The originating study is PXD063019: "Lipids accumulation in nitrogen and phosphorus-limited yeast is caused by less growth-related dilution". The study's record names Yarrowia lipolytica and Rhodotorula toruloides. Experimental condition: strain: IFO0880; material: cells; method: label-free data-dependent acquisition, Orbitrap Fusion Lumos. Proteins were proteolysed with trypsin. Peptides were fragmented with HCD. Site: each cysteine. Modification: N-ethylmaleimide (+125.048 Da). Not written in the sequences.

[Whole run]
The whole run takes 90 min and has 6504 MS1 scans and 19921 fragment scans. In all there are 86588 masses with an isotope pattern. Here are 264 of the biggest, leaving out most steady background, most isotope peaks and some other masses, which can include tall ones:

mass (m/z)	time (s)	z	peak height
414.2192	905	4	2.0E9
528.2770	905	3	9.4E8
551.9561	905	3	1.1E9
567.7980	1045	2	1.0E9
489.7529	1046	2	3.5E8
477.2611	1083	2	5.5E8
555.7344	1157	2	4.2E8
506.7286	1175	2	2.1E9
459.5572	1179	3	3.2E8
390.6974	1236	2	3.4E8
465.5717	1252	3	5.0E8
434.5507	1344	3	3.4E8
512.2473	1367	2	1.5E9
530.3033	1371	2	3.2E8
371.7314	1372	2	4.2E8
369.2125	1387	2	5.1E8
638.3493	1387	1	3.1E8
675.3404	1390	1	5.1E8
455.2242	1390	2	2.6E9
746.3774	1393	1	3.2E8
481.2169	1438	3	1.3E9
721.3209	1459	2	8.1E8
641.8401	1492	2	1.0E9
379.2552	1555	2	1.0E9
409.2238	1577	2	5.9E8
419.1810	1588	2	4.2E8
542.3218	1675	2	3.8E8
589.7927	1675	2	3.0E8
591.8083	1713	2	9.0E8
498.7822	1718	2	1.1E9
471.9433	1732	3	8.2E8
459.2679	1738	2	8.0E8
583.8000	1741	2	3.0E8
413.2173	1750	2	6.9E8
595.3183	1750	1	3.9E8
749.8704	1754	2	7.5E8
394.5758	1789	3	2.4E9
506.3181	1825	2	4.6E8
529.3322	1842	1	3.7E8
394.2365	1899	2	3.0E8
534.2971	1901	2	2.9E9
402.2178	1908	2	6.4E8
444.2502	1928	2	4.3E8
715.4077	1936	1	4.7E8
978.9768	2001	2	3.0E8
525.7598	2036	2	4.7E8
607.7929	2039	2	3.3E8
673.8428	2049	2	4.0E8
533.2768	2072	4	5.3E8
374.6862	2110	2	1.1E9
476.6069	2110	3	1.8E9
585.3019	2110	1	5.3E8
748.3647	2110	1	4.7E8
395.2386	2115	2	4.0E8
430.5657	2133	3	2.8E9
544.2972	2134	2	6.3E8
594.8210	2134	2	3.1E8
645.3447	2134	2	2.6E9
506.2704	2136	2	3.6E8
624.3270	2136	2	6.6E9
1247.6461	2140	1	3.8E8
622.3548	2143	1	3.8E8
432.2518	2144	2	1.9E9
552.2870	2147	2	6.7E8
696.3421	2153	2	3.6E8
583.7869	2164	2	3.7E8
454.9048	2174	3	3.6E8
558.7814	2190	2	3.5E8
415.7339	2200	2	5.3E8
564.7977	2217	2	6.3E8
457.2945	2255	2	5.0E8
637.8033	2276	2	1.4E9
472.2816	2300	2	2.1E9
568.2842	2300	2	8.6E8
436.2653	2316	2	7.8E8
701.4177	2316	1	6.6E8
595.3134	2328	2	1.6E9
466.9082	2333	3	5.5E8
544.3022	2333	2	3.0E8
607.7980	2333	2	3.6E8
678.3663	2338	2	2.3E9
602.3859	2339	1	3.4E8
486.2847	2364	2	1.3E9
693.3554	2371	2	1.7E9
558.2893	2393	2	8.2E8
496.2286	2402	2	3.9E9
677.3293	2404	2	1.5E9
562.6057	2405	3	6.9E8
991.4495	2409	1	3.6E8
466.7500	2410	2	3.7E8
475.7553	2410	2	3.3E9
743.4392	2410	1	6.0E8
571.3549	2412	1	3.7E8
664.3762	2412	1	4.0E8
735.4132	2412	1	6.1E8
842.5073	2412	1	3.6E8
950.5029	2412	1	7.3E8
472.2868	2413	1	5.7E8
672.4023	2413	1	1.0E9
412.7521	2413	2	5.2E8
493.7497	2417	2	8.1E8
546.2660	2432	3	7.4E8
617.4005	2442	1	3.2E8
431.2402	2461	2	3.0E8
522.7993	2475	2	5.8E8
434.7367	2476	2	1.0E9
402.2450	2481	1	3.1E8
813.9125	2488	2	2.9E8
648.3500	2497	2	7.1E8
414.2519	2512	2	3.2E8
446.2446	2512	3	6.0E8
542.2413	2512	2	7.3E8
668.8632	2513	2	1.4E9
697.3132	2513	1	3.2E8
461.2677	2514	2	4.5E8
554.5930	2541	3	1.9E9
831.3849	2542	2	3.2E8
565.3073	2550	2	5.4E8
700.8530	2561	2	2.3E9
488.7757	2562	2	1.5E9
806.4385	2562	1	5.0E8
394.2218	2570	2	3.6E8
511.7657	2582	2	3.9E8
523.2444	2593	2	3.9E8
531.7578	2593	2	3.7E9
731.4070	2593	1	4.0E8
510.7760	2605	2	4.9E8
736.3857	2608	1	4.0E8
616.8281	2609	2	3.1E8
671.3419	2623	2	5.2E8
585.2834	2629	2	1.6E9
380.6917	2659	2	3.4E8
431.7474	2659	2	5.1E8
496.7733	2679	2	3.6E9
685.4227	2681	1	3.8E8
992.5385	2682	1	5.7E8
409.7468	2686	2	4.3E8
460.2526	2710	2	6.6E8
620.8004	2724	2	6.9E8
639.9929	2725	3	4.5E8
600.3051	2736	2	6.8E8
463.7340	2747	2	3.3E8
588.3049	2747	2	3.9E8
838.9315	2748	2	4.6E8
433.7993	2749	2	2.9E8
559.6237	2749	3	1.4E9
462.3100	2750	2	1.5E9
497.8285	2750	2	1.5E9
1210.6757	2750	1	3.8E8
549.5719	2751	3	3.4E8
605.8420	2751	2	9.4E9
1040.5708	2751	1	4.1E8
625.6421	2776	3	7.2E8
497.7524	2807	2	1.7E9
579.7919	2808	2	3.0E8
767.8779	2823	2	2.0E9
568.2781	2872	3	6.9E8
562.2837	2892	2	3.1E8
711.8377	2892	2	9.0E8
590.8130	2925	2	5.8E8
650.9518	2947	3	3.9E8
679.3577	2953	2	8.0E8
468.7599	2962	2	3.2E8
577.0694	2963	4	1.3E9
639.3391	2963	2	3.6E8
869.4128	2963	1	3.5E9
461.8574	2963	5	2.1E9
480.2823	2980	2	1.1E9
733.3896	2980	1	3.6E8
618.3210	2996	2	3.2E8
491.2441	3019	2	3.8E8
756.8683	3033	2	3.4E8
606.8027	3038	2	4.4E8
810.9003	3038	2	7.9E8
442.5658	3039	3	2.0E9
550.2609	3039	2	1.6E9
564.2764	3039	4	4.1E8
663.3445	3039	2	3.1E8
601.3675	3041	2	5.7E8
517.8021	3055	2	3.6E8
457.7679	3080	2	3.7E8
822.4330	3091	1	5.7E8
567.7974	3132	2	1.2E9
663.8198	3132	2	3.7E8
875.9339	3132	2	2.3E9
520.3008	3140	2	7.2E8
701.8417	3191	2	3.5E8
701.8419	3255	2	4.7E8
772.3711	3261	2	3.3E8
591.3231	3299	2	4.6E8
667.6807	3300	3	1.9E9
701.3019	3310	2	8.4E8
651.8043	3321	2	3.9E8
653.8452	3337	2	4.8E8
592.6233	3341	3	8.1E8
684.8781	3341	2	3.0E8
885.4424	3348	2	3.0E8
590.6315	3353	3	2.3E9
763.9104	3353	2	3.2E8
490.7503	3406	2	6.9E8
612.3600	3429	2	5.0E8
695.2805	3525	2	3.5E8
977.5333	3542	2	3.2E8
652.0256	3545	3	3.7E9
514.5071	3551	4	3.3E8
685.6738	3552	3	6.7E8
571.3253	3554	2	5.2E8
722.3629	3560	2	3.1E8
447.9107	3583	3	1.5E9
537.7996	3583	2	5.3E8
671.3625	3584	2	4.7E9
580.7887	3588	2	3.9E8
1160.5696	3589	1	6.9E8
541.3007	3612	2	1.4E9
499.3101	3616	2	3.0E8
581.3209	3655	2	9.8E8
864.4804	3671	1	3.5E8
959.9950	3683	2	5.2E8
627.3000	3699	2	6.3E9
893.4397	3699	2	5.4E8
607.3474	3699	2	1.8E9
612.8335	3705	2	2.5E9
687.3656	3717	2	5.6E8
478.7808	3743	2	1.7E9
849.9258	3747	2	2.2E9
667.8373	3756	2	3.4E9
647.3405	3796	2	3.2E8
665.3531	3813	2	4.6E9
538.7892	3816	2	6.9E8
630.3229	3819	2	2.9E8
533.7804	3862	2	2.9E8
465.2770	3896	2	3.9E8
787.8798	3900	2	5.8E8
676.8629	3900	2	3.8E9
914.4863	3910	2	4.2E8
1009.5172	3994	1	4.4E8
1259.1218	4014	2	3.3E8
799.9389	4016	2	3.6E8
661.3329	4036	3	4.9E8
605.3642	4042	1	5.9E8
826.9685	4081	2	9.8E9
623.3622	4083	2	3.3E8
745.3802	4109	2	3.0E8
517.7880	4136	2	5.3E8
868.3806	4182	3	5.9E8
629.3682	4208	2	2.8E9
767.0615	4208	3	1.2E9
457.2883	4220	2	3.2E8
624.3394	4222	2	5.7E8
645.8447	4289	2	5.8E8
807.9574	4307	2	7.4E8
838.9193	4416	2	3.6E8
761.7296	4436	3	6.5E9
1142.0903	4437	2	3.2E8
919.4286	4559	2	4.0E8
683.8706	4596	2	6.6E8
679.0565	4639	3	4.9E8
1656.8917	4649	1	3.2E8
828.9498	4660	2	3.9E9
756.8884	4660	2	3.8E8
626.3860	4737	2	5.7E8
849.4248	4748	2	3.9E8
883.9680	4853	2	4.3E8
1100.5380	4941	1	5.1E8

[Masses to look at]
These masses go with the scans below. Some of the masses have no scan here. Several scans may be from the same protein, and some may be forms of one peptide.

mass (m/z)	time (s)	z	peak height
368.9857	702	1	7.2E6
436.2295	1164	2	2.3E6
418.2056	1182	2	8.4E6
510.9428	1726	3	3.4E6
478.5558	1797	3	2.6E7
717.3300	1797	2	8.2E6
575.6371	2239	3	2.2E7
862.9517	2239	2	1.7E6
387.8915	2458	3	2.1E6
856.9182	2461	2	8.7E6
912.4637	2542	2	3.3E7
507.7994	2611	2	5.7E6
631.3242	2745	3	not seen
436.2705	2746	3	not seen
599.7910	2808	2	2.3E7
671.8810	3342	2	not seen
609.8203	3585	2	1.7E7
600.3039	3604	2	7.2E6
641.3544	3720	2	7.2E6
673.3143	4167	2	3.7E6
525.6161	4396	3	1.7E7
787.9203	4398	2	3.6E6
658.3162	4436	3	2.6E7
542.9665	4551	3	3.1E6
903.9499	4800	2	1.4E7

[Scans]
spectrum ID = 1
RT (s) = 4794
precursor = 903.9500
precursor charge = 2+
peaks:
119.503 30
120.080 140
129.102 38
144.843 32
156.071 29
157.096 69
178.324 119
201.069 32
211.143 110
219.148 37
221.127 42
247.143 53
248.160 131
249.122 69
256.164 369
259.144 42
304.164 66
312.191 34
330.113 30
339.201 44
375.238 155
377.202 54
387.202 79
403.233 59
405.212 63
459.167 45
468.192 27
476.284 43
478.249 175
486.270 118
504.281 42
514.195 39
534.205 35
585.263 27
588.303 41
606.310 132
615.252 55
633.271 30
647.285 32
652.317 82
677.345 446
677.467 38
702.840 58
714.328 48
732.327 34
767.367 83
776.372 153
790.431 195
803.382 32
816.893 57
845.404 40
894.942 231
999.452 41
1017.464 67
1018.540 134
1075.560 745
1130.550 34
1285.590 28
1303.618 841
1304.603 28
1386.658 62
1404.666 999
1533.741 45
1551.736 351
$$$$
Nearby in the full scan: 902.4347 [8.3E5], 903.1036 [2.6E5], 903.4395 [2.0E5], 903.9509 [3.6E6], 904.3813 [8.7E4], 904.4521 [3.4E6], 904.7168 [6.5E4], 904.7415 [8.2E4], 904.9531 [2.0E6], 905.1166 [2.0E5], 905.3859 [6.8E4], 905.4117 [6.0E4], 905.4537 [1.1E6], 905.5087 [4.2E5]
Ion assignments:
immonium F 120.080
a2 129.102
b2 157.096
internal VF-CO 219.148
internal FT-CO 221.127
internal VF 247.143
y2 248.160
internal FT 249.122
b3 256.164
internal GVF 304.164
internal TC 330.113
a4 375.238
y3 377.202
b4 403.233
internal GVFT 405.212
a5 476.284
y4 478.249
b5-H2O 486.270
b5 504.281
internal CGID 514.195
y5-H2O 588.303
y5 606.310
y11^2+ 652.317
y6 677.345
y12^2+ 702.840
b6-H2O 714.328
y13-H2O^2+ 767.367
y13^2+ 776.372
y7 790.431
y14-H2O^2+ 816.893
y15-H2O^2+ 845.404
precursor-H2O^2+ 894.942
b9-H2O 999.452
b9 1017.464
y9 1018.540
y10 1075.560
b10 1130.550
y11-H2O 1285.590
y11 1303.618
y12-H2O 1386.658
y12 1404.666
y13-H2O 1533.741
y13 1551.736
Suggested sequence: VGVFTCGIDIAQTETK
Estimated probability: 99%

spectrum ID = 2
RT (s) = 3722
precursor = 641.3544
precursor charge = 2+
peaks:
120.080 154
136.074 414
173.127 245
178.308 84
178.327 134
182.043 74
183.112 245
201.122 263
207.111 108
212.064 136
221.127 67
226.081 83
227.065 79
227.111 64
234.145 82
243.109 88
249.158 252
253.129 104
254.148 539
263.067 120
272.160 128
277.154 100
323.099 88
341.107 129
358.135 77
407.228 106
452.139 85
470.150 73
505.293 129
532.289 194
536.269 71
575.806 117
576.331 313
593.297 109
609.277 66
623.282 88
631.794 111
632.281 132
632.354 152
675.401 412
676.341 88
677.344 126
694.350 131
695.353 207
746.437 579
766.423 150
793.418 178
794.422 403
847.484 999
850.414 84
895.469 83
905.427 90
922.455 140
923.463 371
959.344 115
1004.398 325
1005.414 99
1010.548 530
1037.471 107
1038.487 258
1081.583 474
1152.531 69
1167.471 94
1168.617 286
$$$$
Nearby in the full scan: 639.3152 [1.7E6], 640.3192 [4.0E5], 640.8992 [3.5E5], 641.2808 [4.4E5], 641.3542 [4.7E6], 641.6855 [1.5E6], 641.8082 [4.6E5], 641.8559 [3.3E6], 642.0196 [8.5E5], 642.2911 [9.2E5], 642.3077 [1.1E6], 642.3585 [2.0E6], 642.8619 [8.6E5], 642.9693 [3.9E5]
Ion assignments:
immonium Y 136.074
a2 173.127
b2-H2O 183.112
b2 201.122
y2 234.145
b3-H2O 254.148
b3 272.160
y5 505.293
y11-H2O^2+ 532.289
b5 536.269
y12-H2O^2+ 575.806
y6 576.331
precursor-H2O^2+ 632.354
y7 675.401
y8 746.437
y9 847.484
y10 1010.548
y11 1081.583
y12 1168.617
Suggested sequence: LSAYTAVASLASK
Estimated probability: 99%

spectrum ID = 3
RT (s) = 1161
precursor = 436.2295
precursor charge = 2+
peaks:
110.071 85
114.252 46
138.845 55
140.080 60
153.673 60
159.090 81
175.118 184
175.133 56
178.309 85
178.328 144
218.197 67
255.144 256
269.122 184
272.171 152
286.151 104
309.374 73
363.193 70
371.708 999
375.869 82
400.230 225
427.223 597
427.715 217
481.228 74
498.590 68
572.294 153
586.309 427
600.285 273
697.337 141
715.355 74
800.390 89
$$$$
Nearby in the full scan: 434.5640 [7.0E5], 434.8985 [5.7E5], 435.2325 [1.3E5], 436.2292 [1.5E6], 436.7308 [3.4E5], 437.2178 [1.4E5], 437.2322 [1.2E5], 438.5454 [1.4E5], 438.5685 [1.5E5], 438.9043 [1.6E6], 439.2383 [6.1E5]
Ion assignments:
immonium W 159.090
y1 175.118
y2-NH3 255.144
b2-NH3 269.122
y2 272.171
b2 286.151
y6-NH3^2+ 363.193
y6^2+ 371.708
y4 400.230
precursor-H2O^2+ 427.223
precursor-NH3^2+ 427.715
a5 572.294
y5 586.309
b5 600.285
b6 697.337
Suggested sequence: ERWGAPR
Estimated probability: 85%

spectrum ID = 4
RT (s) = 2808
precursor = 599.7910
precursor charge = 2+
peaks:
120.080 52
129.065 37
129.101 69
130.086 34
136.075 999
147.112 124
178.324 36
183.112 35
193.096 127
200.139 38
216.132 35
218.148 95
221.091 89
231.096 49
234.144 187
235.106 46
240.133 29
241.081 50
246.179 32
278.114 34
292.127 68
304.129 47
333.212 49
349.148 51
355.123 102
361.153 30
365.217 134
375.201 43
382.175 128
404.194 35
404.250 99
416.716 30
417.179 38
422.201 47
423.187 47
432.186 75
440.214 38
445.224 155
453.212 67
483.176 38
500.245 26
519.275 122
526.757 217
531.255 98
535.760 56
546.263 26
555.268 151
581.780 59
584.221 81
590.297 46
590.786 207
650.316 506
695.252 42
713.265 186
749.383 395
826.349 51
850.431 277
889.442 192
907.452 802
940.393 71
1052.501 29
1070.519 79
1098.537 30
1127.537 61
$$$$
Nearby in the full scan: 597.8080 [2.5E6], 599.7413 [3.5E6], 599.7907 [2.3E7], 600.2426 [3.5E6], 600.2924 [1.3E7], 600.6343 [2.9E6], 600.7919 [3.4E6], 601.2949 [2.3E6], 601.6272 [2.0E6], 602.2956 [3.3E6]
Ion assignments:
b2 129.065
y1-H2O 129.101
y1-NH3 130.086
immonium Y 136.075
y1 147.112
internal GY-CO 193.096
y2-H2O 216.132
internal GY 221.091
y2 234.144
internal GYG 278.114
b3 292.127
y3 333.212
b4 349.148
y4 404.250
y8-H2O^2+ 416.716
internal VMDA 417.179
b5-H2O 432.186
y9-H2O^2+ 445.224
y5 519.275
y10-H2O^2+ 526.757
b6-H2O 531.255
y10^2+ 535.760
y11-H2O^2+ 555.268
precursor-H2O^2+ 590.786
y6 650.316
y7 749.383
y8 850.431
y9-H2O 889.442
y9 907.452
y10-H2O 1052.501
y10 1070.519
y11 1127.537
Suggested sequence: AGYGTVMDAVSK
Estimated probability: 99%

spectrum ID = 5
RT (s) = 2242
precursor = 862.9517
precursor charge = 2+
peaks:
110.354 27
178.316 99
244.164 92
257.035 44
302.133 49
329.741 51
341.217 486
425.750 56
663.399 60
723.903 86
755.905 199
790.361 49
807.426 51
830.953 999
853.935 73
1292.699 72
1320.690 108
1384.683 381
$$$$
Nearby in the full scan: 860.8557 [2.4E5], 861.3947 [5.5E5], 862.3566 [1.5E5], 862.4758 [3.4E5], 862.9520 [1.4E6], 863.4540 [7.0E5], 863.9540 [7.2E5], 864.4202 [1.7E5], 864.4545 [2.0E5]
Ion assignments:
y2 244.164
b3 302.133
y3 341.217
y15-CH4SO^2+ 723.903
y15^2+ 755.905
y9 807.426
precursor-CH4SO^2+ 830.953
b14-CH4SO 1320.690
b14 1384.683
Suggested sequence: VDSIIM[Oxidation]SRPSGGPAPPK
Estimated probability: 90%

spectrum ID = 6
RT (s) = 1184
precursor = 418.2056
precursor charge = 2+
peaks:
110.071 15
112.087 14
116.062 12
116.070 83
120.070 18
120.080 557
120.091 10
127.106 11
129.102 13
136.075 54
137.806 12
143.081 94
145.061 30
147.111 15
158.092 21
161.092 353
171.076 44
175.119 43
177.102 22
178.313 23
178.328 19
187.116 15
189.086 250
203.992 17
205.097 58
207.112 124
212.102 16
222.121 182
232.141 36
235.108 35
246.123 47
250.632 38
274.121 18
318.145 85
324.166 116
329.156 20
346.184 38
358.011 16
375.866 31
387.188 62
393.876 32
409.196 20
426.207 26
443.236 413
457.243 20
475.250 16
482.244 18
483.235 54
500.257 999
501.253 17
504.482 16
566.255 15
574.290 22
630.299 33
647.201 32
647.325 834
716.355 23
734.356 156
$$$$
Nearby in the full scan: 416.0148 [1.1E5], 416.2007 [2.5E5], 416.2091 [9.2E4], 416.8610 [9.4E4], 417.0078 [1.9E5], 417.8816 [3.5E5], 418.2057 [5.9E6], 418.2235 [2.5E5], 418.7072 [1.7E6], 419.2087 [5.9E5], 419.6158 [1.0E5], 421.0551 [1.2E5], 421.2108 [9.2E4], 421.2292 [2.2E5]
Ion assignments:
immonium R-NH3 112.087
immonium F 120.080
y1-NH3 158.092
a2 161.092
b2-H2O 171.076
y1 175.119
internal FG-CO 177.102
b2 189.086
internal FG 205.097
internal SF-CO 207.112
internal PN 212.102
y4^2+ 222.121
y2 232.141
internal SF 235.108
y5^2+ 250.632
b3-H2O 318.145
y6^2+ 324.166
y3-NH3 329.156
y3 346.184
precursor-H2O^2+ 409.196
y4-NH3 426.207
y4 443.236
y5-NH3 483.235
y5 500.257
y6-NH3 630.299
y6 647.325
y7 734.356
Suggested sequence: TSFGPNGR
Estimated probability: 99%

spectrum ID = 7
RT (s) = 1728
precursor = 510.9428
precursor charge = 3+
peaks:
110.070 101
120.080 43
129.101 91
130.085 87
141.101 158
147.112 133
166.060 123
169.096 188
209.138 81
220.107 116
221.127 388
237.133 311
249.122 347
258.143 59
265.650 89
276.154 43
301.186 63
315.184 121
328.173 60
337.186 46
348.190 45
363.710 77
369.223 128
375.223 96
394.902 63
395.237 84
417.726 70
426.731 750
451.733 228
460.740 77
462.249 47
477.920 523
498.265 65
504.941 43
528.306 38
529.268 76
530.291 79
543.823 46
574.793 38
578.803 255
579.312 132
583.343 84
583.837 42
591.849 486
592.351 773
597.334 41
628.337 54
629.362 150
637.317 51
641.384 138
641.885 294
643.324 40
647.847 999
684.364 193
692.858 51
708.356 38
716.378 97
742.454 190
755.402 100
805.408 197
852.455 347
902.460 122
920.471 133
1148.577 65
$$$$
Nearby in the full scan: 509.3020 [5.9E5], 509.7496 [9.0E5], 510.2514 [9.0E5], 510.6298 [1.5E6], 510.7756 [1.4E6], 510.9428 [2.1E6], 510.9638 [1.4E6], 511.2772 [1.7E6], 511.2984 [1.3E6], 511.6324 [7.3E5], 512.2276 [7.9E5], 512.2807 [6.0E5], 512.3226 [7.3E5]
Ion assignments:
immonium H 110.070
immonium F 120.080
y1-H2O 129.101
y1-NH3 130.085
y1 147.112
a2 209.138
b2 237.133
y2-H2O 258.143
b4^2+ 265.650
y2 276.154
b5^2+ 315.184
b6^2+ 363.710
y3 375.223
y8^2+ 451.733
y12^3+ 477.920
precursor-H2O^3+ 504.941
b4 530.291
b10^2+ 578.803
y10^2+ 579.312
b11^2+ 628.337
b5 629.362
y5 637.317
y11^2+ 647.847
b12^2+ 692.858
y6 708.356
y12^2+ 716.378
y7 805.408
y8 902.460
Suggested sequence: VHHRVPPAFDVEK
Estimated probability: 99%

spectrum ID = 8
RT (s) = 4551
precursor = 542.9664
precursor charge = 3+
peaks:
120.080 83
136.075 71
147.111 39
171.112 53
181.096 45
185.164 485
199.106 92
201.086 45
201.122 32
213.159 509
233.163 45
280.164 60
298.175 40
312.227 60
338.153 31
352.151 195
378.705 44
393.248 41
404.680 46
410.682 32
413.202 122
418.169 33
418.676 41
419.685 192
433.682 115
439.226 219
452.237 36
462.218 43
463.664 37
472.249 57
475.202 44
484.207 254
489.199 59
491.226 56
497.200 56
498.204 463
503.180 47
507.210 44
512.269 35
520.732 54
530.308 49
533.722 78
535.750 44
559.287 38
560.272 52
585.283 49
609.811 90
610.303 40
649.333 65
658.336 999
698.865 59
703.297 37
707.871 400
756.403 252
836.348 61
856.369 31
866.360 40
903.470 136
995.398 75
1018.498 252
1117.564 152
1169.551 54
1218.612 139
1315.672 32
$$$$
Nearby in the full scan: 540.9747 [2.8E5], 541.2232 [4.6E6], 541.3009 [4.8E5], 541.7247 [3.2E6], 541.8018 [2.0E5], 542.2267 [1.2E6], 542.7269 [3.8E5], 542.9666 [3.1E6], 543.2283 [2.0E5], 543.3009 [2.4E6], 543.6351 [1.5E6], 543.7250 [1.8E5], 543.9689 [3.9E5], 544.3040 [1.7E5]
Ion assignments:
immonium F 120.080
y1 147.111
internal PT-CO 171.112
internal PT-H2O 181.096
a2 185.164
internal PT 199.106
internal TV 201.122
b2 213.159
internal VPT-H2O 280.164
internal VPT 298.175
b3 312.227
y6^2+ 378.705
y3 393.248
internal PTVD 413.202
y11^3+ 439.226
y7^2+ 452.237
y12^3+ 472.249
internal DFPE 489.199
y4 530.308
y9^2+ 559.287
internal PTVDF 560.272
y10^2+ 609.811
y11-H2O^2+ 649.333
y11^2+ 658.336
y12-H2O^2+ 698.865
y12^2+ 707.871
y6 756.403
y7 903.470
y8 1018.498
y9 1117.564
y10 1218.612
y11 1315.672
Suggested sequence: LVVPTVDFPEHFVK
Estimated probability: 99%

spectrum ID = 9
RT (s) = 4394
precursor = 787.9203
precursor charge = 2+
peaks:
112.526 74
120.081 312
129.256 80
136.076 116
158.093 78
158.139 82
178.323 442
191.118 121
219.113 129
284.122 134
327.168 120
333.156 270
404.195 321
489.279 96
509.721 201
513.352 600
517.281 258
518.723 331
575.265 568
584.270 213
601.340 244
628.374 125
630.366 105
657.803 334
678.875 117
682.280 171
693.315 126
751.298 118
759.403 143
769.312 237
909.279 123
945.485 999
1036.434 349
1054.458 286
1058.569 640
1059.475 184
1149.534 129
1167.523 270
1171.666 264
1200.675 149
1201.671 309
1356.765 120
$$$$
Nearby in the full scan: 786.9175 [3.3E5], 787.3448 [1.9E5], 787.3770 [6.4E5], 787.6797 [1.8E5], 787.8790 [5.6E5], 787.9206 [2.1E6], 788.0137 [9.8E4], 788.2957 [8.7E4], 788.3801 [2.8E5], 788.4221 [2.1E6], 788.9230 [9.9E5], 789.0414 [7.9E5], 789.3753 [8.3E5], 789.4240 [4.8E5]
Ion assignments:
immonium F 120.081
a2 191.118
b2 219.113
b3 333.156
b4 404.195
y4 513.352
b5 517.281
y5 628.374
b6 630.366
y12^2+ 678.875
y8 945.485
y9 1058.569
y10 1171.666
Suggested sequence: AFNALIGEMDPLRK
Estimated probability: 99%

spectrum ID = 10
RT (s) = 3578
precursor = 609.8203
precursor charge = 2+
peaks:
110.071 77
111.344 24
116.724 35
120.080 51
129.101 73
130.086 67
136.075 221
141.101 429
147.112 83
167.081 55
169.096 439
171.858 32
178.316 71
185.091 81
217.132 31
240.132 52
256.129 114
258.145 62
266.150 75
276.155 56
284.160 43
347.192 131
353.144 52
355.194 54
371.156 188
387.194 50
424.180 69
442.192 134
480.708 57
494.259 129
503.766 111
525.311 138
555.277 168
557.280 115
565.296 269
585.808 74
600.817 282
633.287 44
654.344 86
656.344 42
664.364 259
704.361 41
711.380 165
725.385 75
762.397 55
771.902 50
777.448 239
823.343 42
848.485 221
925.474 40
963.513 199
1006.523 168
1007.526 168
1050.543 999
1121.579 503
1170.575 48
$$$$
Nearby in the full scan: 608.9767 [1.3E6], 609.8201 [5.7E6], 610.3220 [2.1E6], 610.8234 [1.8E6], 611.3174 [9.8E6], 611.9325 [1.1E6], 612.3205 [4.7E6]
Ion assignments:
immonium F 120.080
y1-H2O 129.101
y1-NH3 130.086
a2 141.101
y1 147.112
b2 169.096
b3 256.129
y2-H2O 258.145
y2 276.155
y3 347.192
b4-H2O 353.144
b4 371.156
b5-H2O 424.180
b5 442.192
y4 494.259
b6 555.277
y5 565.296
precursor-H2O^2+ 600.817
b7 654.344
y6 664.364
b8 725.385
y7 777.448
y8 848.485
b10-H2O 925.474
y9 963.513
y10 1050.543
y11 1121.579
Suggested sequence: PASDALVAFAEK
Estimated probability: 99%

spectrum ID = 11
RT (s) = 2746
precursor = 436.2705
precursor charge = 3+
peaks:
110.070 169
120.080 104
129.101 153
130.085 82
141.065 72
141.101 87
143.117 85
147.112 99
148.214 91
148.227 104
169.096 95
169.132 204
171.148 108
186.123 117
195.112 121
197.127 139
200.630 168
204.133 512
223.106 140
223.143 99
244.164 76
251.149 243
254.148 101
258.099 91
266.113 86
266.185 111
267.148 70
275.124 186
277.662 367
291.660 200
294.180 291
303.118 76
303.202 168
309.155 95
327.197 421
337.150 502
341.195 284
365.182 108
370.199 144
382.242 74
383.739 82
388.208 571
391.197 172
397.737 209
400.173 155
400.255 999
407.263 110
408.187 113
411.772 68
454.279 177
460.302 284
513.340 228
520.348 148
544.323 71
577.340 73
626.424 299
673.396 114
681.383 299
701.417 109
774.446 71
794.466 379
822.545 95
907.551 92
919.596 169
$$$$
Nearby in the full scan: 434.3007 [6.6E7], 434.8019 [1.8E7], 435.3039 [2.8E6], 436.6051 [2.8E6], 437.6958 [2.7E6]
Ion assignments:
immonium H 110.070
y1-H2O 129.101
y1-NH3 130.085
y1 147.112
internal PV-CO 169.132
y2-H2O 186.123
internal PP 195.112
internal PV 197.127
y4^2+ 200.630
y2 204.133
b2 251.149
internal PVG 254.148
internal HH 275.124
b5^2+ 291.660
internal PPV 294.180
y3 303.202
b6^2+ 341.195
b3-H2O 370.199
y4-H2O 382.242
b3 388.208
b7^2+ 397.737
y4 400.255
internal PPVL 407.263
y8^2+ 411.772
b8^2+ 454.279
y9^2+ 460.302
y5 513.340
internal PPVLL 520.348
y6 626.424
b6 681.383
b7 794.466
y8 822.545
b8 907.551
y9 919.596
Suggested sequence: LHHPPVLLPVGK
Estimated probability: 99%

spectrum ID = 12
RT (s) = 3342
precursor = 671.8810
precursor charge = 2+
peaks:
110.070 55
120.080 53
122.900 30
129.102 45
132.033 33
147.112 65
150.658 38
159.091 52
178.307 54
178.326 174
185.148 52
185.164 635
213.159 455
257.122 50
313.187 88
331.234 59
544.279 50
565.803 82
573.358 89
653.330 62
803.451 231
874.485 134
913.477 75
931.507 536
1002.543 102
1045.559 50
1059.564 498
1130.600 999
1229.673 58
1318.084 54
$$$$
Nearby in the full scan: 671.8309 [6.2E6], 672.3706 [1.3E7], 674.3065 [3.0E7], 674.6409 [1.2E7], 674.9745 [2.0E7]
Ion assignments:
y1-H2O 129.102
y1 147.112
a2 185.164
b2 213.159
internal AGAG 257.122
y3 331.234
y12^2+ 565.803
y5 573.358
y7 803.451
y8 874.485
y9 931.507
y10 1002.543
y11 1059.564
y12 1130.600
y13 1229.673
Suggested sequence: LVAGAGATELELAK
Estimated probability: 99%

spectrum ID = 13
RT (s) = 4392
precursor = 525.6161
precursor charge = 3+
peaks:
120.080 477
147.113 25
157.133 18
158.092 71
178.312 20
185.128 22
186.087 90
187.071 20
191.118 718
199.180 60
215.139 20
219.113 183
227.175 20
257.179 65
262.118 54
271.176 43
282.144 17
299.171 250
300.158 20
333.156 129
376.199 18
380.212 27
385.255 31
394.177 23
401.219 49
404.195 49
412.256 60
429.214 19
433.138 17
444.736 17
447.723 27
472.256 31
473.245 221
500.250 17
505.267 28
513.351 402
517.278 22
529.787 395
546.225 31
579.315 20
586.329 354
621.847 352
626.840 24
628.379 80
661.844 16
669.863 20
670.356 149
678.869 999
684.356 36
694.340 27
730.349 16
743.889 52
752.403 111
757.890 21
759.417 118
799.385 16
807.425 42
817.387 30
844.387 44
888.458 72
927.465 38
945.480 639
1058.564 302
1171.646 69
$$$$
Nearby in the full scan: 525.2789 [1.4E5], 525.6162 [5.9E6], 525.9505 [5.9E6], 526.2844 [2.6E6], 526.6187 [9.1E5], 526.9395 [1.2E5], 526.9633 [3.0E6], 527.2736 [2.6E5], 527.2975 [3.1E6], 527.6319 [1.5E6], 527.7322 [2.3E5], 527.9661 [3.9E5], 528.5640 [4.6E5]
Same neutral mass as scan 9, at another charge and at about the same time. The peaks in common include scan 9's b4, b5, y4, y5, y8, y9, y10 and y12^2+.
Ion assignments:
immonium F 120.080
y1 147.113
internal AL-CO 157.133
internal NA-CO 158.092
internal AL 185.128
internal NA 186.087
internal GE 187.071
a2 191.118
internal LI-CO 199.180
b2 219.113
internal LI 227.175
y4^2+ 257.179
internal FN 262.118
internal IGE-H2O 282.144
internal NAL 299.171
internal IGE 300.158
b3 333.156
a4 376.199
y6^2+ 380.212
b4 404.195
internal NALI 412.256
internal GEMD 433.138
y7^2+ 444.736
y8^2+ 473.245
b5-NH3 500.250
y4 513.351
b5 517.278
y9^2+ 529.787
y10^2+ 586.329
y11^2+ 621.847
y5 628.379
y12-H2O^2+ 669.863
b7-NH3 670.356
y12^2+ 678.869
y13-NH3^2+ 743.889
y13^2+ 752.403
y6 759.417
y7 888.458
y8-H2O 927.465
y8 945.480
y9 1058.564
y10 1171.646
Suggested sequence: AFNALIGEMDPLRK
Estimated probability: 99%

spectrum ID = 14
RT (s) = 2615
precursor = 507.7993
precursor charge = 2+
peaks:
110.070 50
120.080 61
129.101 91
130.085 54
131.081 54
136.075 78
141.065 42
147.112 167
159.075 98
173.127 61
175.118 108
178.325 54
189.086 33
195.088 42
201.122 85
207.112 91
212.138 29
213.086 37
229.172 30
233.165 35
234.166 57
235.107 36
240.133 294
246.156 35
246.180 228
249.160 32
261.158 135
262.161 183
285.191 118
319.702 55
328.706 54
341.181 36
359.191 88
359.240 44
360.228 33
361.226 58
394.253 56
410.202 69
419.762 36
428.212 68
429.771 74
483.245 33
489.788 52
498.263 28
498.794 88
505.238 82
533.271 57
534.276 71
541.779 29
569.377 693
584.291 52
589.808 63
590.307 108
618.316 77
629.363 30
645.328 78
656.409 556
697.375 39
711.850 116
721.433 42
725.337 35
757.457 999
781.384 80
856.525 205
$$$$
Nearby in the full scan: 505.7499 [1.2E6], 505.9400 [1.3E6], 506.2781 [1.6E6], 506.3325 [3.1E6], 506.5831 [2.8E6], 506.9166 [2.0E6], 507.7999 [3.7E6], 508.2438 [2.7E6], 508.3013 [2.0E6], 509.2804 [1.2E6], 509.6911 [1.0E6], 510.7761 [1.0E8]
Ion assignments:
a2 131.081
b2-H2O 141.065
b2 159.075
internal TV-CO 173.127
y1 175.118
internal TS 189.086
internal TV 201.122
b3-H2O 240.133
y2 246.156
y5^2+ 285.191
y6-H2O^2+ 319.702
y6^2+ 328.706
b4-H2O 341.181
b4 359.191
y3 359.240
y8-H2O^2+ 419.762
b5-H2O 428.212
precursor-H2O^2+ 498.794
y5 569.377
y6 656.409
y7 757.457
y8 856.525
Suggested sequence: GTVTSPILAR
Estimated probability: 98%

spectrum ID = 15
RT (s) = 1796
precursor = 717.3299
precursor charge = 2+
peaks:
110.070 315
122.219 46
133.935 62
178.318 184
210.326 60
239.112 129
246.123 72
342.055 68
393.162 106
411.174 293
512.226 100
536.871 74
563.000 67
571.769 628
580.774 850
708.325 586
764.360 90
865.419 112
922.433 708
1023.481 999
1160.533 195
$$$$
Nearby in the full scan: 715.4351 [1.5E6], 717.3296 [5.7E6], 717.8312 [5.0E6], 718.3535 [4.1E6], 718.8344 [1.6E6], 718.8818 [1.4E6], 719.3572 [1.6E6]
Ion assignments:
immonium H 110.070
internal HT 239.112
a2 246.123
b3-H2O 393.162
b3 411.174
b4 512.226
y10-H2O^2+ 571.769
y10^2+ 580.774
precursor-H2O^2+ 708.325
y6 764.360
y7 865.419
y8 922.433
y9 1023.481
y10 1160.533
Suggested sequence: SWHTGTFANQER
Estimated probability: 90%

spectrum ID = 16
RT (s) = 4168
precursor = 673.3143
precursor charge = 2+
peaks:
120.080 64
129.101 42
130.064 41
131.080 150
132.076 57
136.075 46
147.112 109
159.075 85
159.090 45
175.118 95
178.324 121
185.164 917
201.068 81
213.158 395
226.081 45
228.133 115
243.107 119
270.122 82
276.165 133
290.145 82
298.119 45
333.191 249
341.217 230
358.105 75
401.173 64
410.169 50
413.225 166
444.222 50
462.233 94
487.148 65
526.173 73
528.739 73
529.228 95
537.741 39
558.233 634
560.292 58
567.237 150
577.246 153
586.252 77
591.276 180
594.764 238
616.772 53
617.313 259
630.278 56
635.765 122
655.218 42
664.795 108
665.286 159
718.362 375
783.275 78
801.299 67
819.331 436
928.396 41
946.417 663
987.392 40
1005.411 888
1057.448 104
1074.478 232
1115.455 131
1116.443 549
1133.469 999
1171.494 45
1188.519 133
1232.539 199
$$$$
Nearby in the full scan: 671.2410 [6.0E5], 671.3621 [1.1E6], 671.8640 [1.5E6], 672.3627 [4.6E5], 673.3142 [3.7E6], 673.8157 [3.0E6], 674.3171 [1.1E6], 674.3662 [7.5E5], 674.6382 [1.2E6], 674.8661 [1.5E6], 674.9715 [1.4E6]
Ion assignments:
y1-H2O 129.101
y1 147.112
immonium W 159.090
a2 185.164
b2 213.158
internal VQ 228.133
y2 333.191
b3 341.217
internal CE 358.105
y5^2+ 410.169
y3-H2O 444.222
y3 462.233
internal CEE 487.148
y7-H2O^2+ 558.233
y7^2+ 567.237
y4 591.276
y8^2+ 616.772
precursor-NH3^2+ 664.795
y5 819.331
y6-H2O 987.392
y6 1005.411
y7-H2O 1115.455
y7-NH3 1116.443
y7 1133.469
y8 1232.539
Suggested sequence: IVQWCEEWK
Estimated probability: 99%

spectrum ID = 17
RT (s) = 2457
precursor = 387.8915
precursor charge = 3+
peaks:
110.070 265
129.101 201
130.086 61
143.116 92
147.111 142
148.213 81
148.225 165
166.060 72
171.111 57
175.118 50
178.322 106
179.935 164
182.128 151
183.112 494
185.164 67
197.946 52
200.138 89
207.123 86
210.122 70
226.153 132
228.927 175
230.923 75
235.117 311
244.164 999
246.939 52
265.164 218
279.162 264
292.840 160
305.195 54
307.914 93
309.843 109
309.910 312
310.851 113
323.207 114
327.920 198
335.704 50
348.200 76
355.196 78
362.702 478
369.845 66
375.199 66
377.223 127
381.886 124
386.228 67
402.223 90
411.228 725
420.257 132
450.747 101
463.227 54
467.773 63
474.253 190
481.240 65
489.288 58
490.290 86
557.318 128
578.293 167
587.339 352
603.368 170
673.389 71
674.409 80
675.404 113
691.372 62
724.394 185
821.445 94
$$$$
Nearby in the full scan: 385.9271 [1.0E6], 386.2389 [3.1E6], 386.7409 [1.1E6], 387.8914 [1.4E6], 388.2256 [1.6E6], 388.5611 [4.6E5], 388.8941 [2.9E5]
Ion assignments:
immonium H 110.070
y1-H2O 129.101
y1-NH3 130.086
y1 147.111
a2 200.138
internal PH-CO 207.123
b2-H2O 210.122
y2-H2O 226.153
internal PH 235.117
y2 244.164
b5-H2O^2+ 279.162
b3-H2O 323.207
b6-H2O^2+ 335.704
internal LPH 348.200
y3-H2O 355.196
y6^2+ 362.702
precursor-H2O^3+ 381.886
b7-H2O^2+ 386.228
y7-H2O^2+ 402.223
y7^2+ 411.228
b4-H2O 420.257
b8-H2O^2+ 450.747
y8^2+ 467.773
y4 474.253
internal HLTE 481.240
b5-H2O 557.318
internal PHLTE 578.293
y5 587.339
y6 724.394
y7 821.445
Suggested sequence: QVLPHLTEPK
Estimated probability: 99%

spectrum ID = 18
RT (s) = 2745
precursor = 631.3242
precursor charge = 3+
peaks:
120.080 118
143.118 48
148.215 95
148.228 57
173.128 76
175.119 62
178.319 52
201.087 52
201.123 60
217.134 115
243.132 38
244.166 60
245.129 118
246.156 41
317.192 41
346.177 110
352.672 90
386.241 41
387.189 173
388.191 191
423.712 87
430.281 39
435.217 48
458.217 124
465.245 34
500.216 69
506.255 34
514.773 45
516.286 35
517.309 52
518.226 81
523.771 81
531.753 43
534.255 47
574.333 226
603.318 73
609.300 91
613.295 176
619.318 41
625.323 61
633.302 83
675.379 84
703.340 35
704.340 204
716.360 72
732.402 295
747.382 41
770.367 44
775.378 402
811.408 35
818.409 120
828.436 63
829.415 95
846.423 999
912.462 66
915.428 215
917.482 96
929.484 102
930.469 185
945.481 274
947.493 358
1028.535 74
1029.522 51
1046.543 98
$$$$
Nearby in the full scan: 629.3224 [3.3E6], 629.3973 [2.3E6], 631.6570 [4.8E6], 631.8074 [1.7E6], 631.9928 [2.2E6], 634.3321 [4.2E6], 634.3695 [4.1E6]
Ion assignments:
immonium F 120.080
internal VT-CO 173.128
y1 175.119
internal EA 201.087
internal VT 201.123
y2 246.156
y3 317.192
b6^2+ 352.672
b7^2+ 388.191
b8^2+ 423.712
y4 430.281
y10-H2O^2+ 465.245
y11-H2O^2+ 514.773
y5 517.309
b10^2+ 523.771
y6 574.333
b12^2+ 609.300
precursor-H2O^3+ 625.323
b5 633.302
y7 675.379
b6 704.340
y8 732.402
a7 747.382
b7 775.378
y9-H2O 828.436
y9-NH3 829.415
b8 846.423
a9 917.482
y10-H2O 929.484
y10-NH3 930.469
b9 945.481
y10 947.493
b10-H2O 1028.535
y11-NH3 1029.522
b10 1046.543
Suggested sequence: RFEAEAAAVTNGTGSLAAR
Estimated probability: 99%

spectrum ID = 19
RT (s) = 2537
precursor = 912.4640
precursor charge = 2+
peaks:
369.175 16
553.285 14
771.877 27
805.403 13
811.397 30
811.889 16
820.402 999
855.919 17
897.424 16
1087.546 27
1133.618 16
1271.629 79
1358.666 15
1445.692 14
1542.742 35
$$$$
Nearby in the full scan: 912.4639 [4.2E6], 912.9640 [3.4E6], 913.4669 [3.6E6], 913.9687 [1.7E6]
Ion assignments:
internal PPSS 369.175
y16^2+ 771.877
y17-H2O^2+ 811.397
y17-NH3^2+ 811.889
y17^2+ 820.402
y18^2+ 855.919
y11 1087.546
y13 1271.629
y14 1358.666
y15 1445.692
y16 1542.742
Suggested sequence: LAPPSSPSPANGLSTSQGR
Estimated probability: 90%

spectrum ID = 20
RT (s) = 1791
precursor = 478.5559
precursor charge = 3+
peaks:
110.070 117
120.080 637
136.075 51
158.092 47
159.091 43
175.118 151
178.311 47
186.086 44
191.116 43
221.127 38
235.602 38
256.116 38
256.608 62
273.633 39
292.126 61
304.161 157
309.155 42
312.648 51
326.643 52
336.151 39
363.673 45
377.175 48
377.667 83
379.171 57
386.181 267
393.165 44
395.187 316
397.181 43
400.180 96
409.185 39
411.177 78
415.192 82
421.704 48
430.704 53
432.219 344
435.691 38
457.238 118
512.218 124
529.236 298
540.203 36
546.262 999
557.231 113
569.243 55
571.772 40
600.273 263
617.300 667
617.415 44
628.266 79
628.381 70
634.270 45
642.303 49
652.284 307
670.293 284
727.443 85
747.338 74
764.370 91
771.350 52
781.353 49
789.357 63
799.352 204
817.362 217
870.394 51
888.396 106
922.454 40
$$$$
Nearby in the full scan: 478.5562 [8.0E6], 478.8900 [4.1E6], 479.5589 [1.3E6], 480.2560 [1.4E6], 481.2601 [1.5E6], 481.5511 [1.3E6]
Same neutral mass as scan 15, in a different charge state and at about the same time. The peaks in common include scan 15's b3, b4 and y6.
Ion assignments:
immonium H 110.070
immonium F 120.080
y1-NH3 158.092
immonium W 159.091
y1 175.118
internal AN 186.086
y4^2+ 273.633
y2 304.161
y5^2+ 309.155
b6-H2O^2+ 326.643
b3-H2O 393.165
internal HTGT 397.181
b7-H2O^2+ 400.180
b7^2+ 409.185
b3 411.177
y3-NH3 415.192
y3 432.219
b8-H2O^2+ 435.691
b4 512.218
y4-NH3 529.236
y4 546.262
b10-NH3^2+ 557.231
b5 569.243
y10-H2O^2+ 571.772
y5-NH3 600.273
y5 617.300
a6 642.303
b6-H2O 652.284
b6 670.293
y6-NH3 747.338
y6 764.370
b7-H2O 799.352
b7 817.362
b8-H2O 870.394
b8 888.396
Suggested sequence: SWHTGTFANQER
Estimated probability: 99%

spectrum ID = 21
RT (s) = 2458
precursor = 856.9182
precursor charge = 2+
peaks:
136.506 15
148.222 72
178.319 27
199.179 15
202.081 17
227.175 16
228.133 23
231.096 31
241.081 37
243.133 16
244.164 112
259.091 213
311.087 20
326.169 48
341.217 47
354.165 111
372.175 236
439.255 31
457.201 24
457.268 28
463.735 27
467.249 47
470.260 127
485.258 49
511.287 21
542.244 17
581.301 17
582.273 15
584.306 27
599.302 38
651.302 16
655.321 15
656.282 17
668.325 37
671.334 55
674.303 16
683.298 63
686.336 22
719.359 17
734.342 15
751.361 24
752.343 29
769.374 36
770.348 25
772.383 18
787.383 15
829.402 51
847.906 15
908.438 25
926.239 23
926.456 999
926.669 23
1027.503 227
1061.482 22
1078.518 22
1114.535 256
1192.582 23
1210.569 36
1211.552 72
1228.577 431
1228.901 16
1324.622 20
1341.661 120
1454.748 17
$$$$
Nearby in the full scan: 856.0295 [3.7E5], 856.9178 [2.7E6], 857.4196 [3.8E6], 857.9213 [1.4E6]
Ion assignments:
internal LL-CO 199.179
internal NS 202.081
internal LL 227.175
internal LN 228.133
a2 231.096
b2-H2O 241.081
internal EL 243.133
y2 244.164
b2 259.091
internal LLN 341.217
b3-H2O 354.165
b3 372.175
internal PGTSN 457.201
a4 457.268
y9^2+ 463.735
b4-H2O 467.249
y4 470.260
b4 485.258
b5-NH3 582.273
y5 584.306
b5 599.302
b6-H2O 668.325
y6 671.334
b6 686.336
y14-NH3^2+ 719.359
b7-H2O 769.374
b7-NH3 770.348
y7 772.383
b7 787.383
y8 829.402
precursor-H2O^2+ 847.906
y9-H2O 908.438
y9 926.456
y10 1027.503
y11 1114.535
y12-H2O 1210.569
y12-NH3 1211.552
y12 1228.577
y13 1341.661
y14 1454.748
Suggested sequence: EELLNSTPGTSNPEPK
Estimated probability: 99%

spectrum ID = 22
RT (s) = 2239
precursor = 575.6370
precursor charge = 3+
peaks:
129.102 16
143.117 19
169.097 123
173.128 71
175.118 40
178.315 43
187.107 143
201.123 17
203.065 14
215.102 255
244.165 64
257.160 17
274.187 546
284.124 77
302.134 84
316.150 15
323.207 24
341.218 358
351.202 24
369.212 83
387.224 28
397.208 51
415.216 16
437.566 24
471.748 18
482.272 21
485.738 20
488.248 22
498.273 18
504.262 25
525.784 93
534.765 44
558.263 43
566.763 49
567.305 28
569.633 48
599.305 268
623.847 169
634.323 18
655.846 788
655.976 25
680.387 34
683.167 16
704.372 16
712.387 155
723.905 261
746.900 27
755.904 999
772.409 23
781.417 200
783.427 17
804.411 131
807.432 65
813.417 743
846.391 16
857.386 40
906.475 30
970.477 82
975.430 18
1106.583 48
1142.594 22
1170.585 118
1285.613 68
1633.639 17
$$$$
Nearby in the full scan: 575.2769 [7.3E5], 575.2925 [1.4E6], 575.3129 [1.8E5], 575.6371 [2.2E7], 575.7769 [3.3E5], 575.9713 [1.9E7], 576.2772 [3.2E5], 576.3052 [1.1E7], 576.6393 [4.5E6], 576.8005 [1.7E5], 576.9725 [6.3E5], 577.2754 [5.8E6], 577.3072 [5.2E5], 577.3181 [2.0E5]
Same neutral mass as scan 5, at another charge and at about the same time. Recurring here: that scan's b3, y2, y3, y9 and y15^2+.
Ion assignments:
y1-H2O 129.102
internal PA 169.097
internal SI-CO 173.128
a2 187.107
internal SI 201.123
internal DS 203.065
b2 215.102
y2 244.165
b3-H2O 284.124
b3 302.134
internal DSI 316.150
y3-H2O 323.207
y3 341.218
a4 387.224
b4-H2O 397.208
b4 415.216
y10^2+ 482.272
internal IM[Oxidation]SR 504.262
y11^2+ 525.784
y12-CH4SO^2+ 567.305
precursor-H2O^3+ 569.633
y12^2+ 599.305
y13-CH4SO^2+ 623.847
y13^2+ 655.846
y14-CH4SO^2+ 680.387
y14^2+ 712.387
y15-CH4SO^2+ 723.905
y15-H2O^2+ 746.900
y15^2+ 755.904
y16-CH4SO^2+ 781.417
y16-H2O^2+ 804.411
y9 807.432
y16^2+ 813.417
Suggested sequence: VDSIIM[Oxidation]SRPSGGPAPPK
Estimated probability: 99%

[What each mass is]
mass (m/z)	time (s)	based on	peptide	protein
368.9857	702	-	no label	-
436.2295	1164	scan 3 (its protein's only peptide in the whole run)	ERWGAPR	FGENESH: predicted gene_10.227 protein (A0A0K3CIN8) (rests on one peptide)
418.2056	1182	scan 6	TSFGPNGR	CCT-theta (A0A2T0AG36)
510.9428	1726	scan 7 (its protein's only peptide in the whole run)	VHHRVPPAFDVEK	Manganese superoxide dismutase (A0A0K3CNV9) (rests on one peptide)
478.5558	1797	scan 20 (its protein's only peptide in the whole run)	SWHTGTFANQER	RHTO0S08e08636g1_1 (A0A061B7V2) (rests on one peptide)
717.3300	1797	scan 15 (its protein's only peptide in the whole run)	SWHTGTFANQER	RHTO0S08e08636g1_1 (A0A061B7V2) (rests on one peptide)
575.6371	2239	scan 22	VDSIIM[Oxidation]SRPSGGPAPPK	CCT-theta (A0A2T0AG36)
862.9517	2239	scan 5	VDSIIM[Oxidation]SRPSGGPAPPK	CCT-theta (A0A2T0AG36)
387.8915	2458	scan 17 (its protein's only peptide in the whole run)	QVLPHLTEPK	Ribosome biogenesis protein Noc4 (A0A0K3CDE7) (rests on one peptide)
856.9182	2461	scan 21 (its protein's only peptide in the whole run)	EELLNSTPGTSNPEPK	RNA helicase (A0A0K3CDU6) (rests on one peptide)
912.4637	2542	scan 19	LAPPSSPSPANGLSTSQGR	Microtubule associated protein (A0A2T0A7T6)
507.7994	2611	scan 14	GTVTSPILAR	Microtubule associated protein (A0A2T0A7T6)
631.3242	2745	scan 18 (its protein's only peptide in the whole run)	RFEAEAAAVTNGTGSLAAR	RHTO0S04e06040g1_1 (A0A061APS7) (rests on one peptide)
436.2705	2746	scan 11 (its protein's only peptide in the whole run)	LHHPPVLLPVGK	FGENESH: predicted gene_9.96 protein (A0A0K3CGS1) (rests on one peptide)
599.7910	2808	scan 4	AGYGTVMDAVSK	Microtubule associated protein (A0A2T0A7T6)
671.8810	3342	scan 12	LVAGAGATELELAK	CCT-theta (A0A2T0AG36)
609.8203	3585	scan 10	PASDALVAFAEK	Microtubule associated protein (A0A2T0A7T6)
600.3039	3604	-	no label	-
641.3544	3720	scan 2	LSAYTAVASLASK	Microtubule associated protein (A0A2T0A7T6)
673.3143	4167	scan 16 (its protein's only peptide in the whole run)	IVQWCEEWK	Uncharacterized protein (A0A2T0A656) (rests on one peptide)
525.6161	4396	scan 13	AFNALIGEMDPLRK	Microtubule associated protein (A0A2T0A7T6)
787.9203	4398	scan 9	AFNALIGEMDPLRK	Microtubule associated protein (A0A2T0A7T6)
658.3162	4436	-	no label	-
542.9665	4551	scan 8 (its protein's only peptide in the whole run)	LVVPTVDFPEHFVK	Uncharacterized protein (A0A2S9ZZ11) (rests on one peptide)
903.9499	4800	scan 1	VGVFTCGIDIAQTETK	CCT-theta (A0A2T0AG36)

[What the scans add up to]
- Scans 1, 5, 6, 12 and 22: 4 peptides of CCT-theta (AAT19DRAFT_12386, A0A2T0AG36). These scans cover residues 43-50, 238-253, 407-420 and 521-537 of its 545 residues.
- Scans 2, 4, 9, 10, 13, 14 and 19: 6 peptides of Microtubule associated protein (AAT19DRAFT_15659, A0A2T0A7T6). These scans cover residues 411-423, 769-778, 882-895, 1147-1158, 1507-1518 and 1971-1989 of its 2527 residues.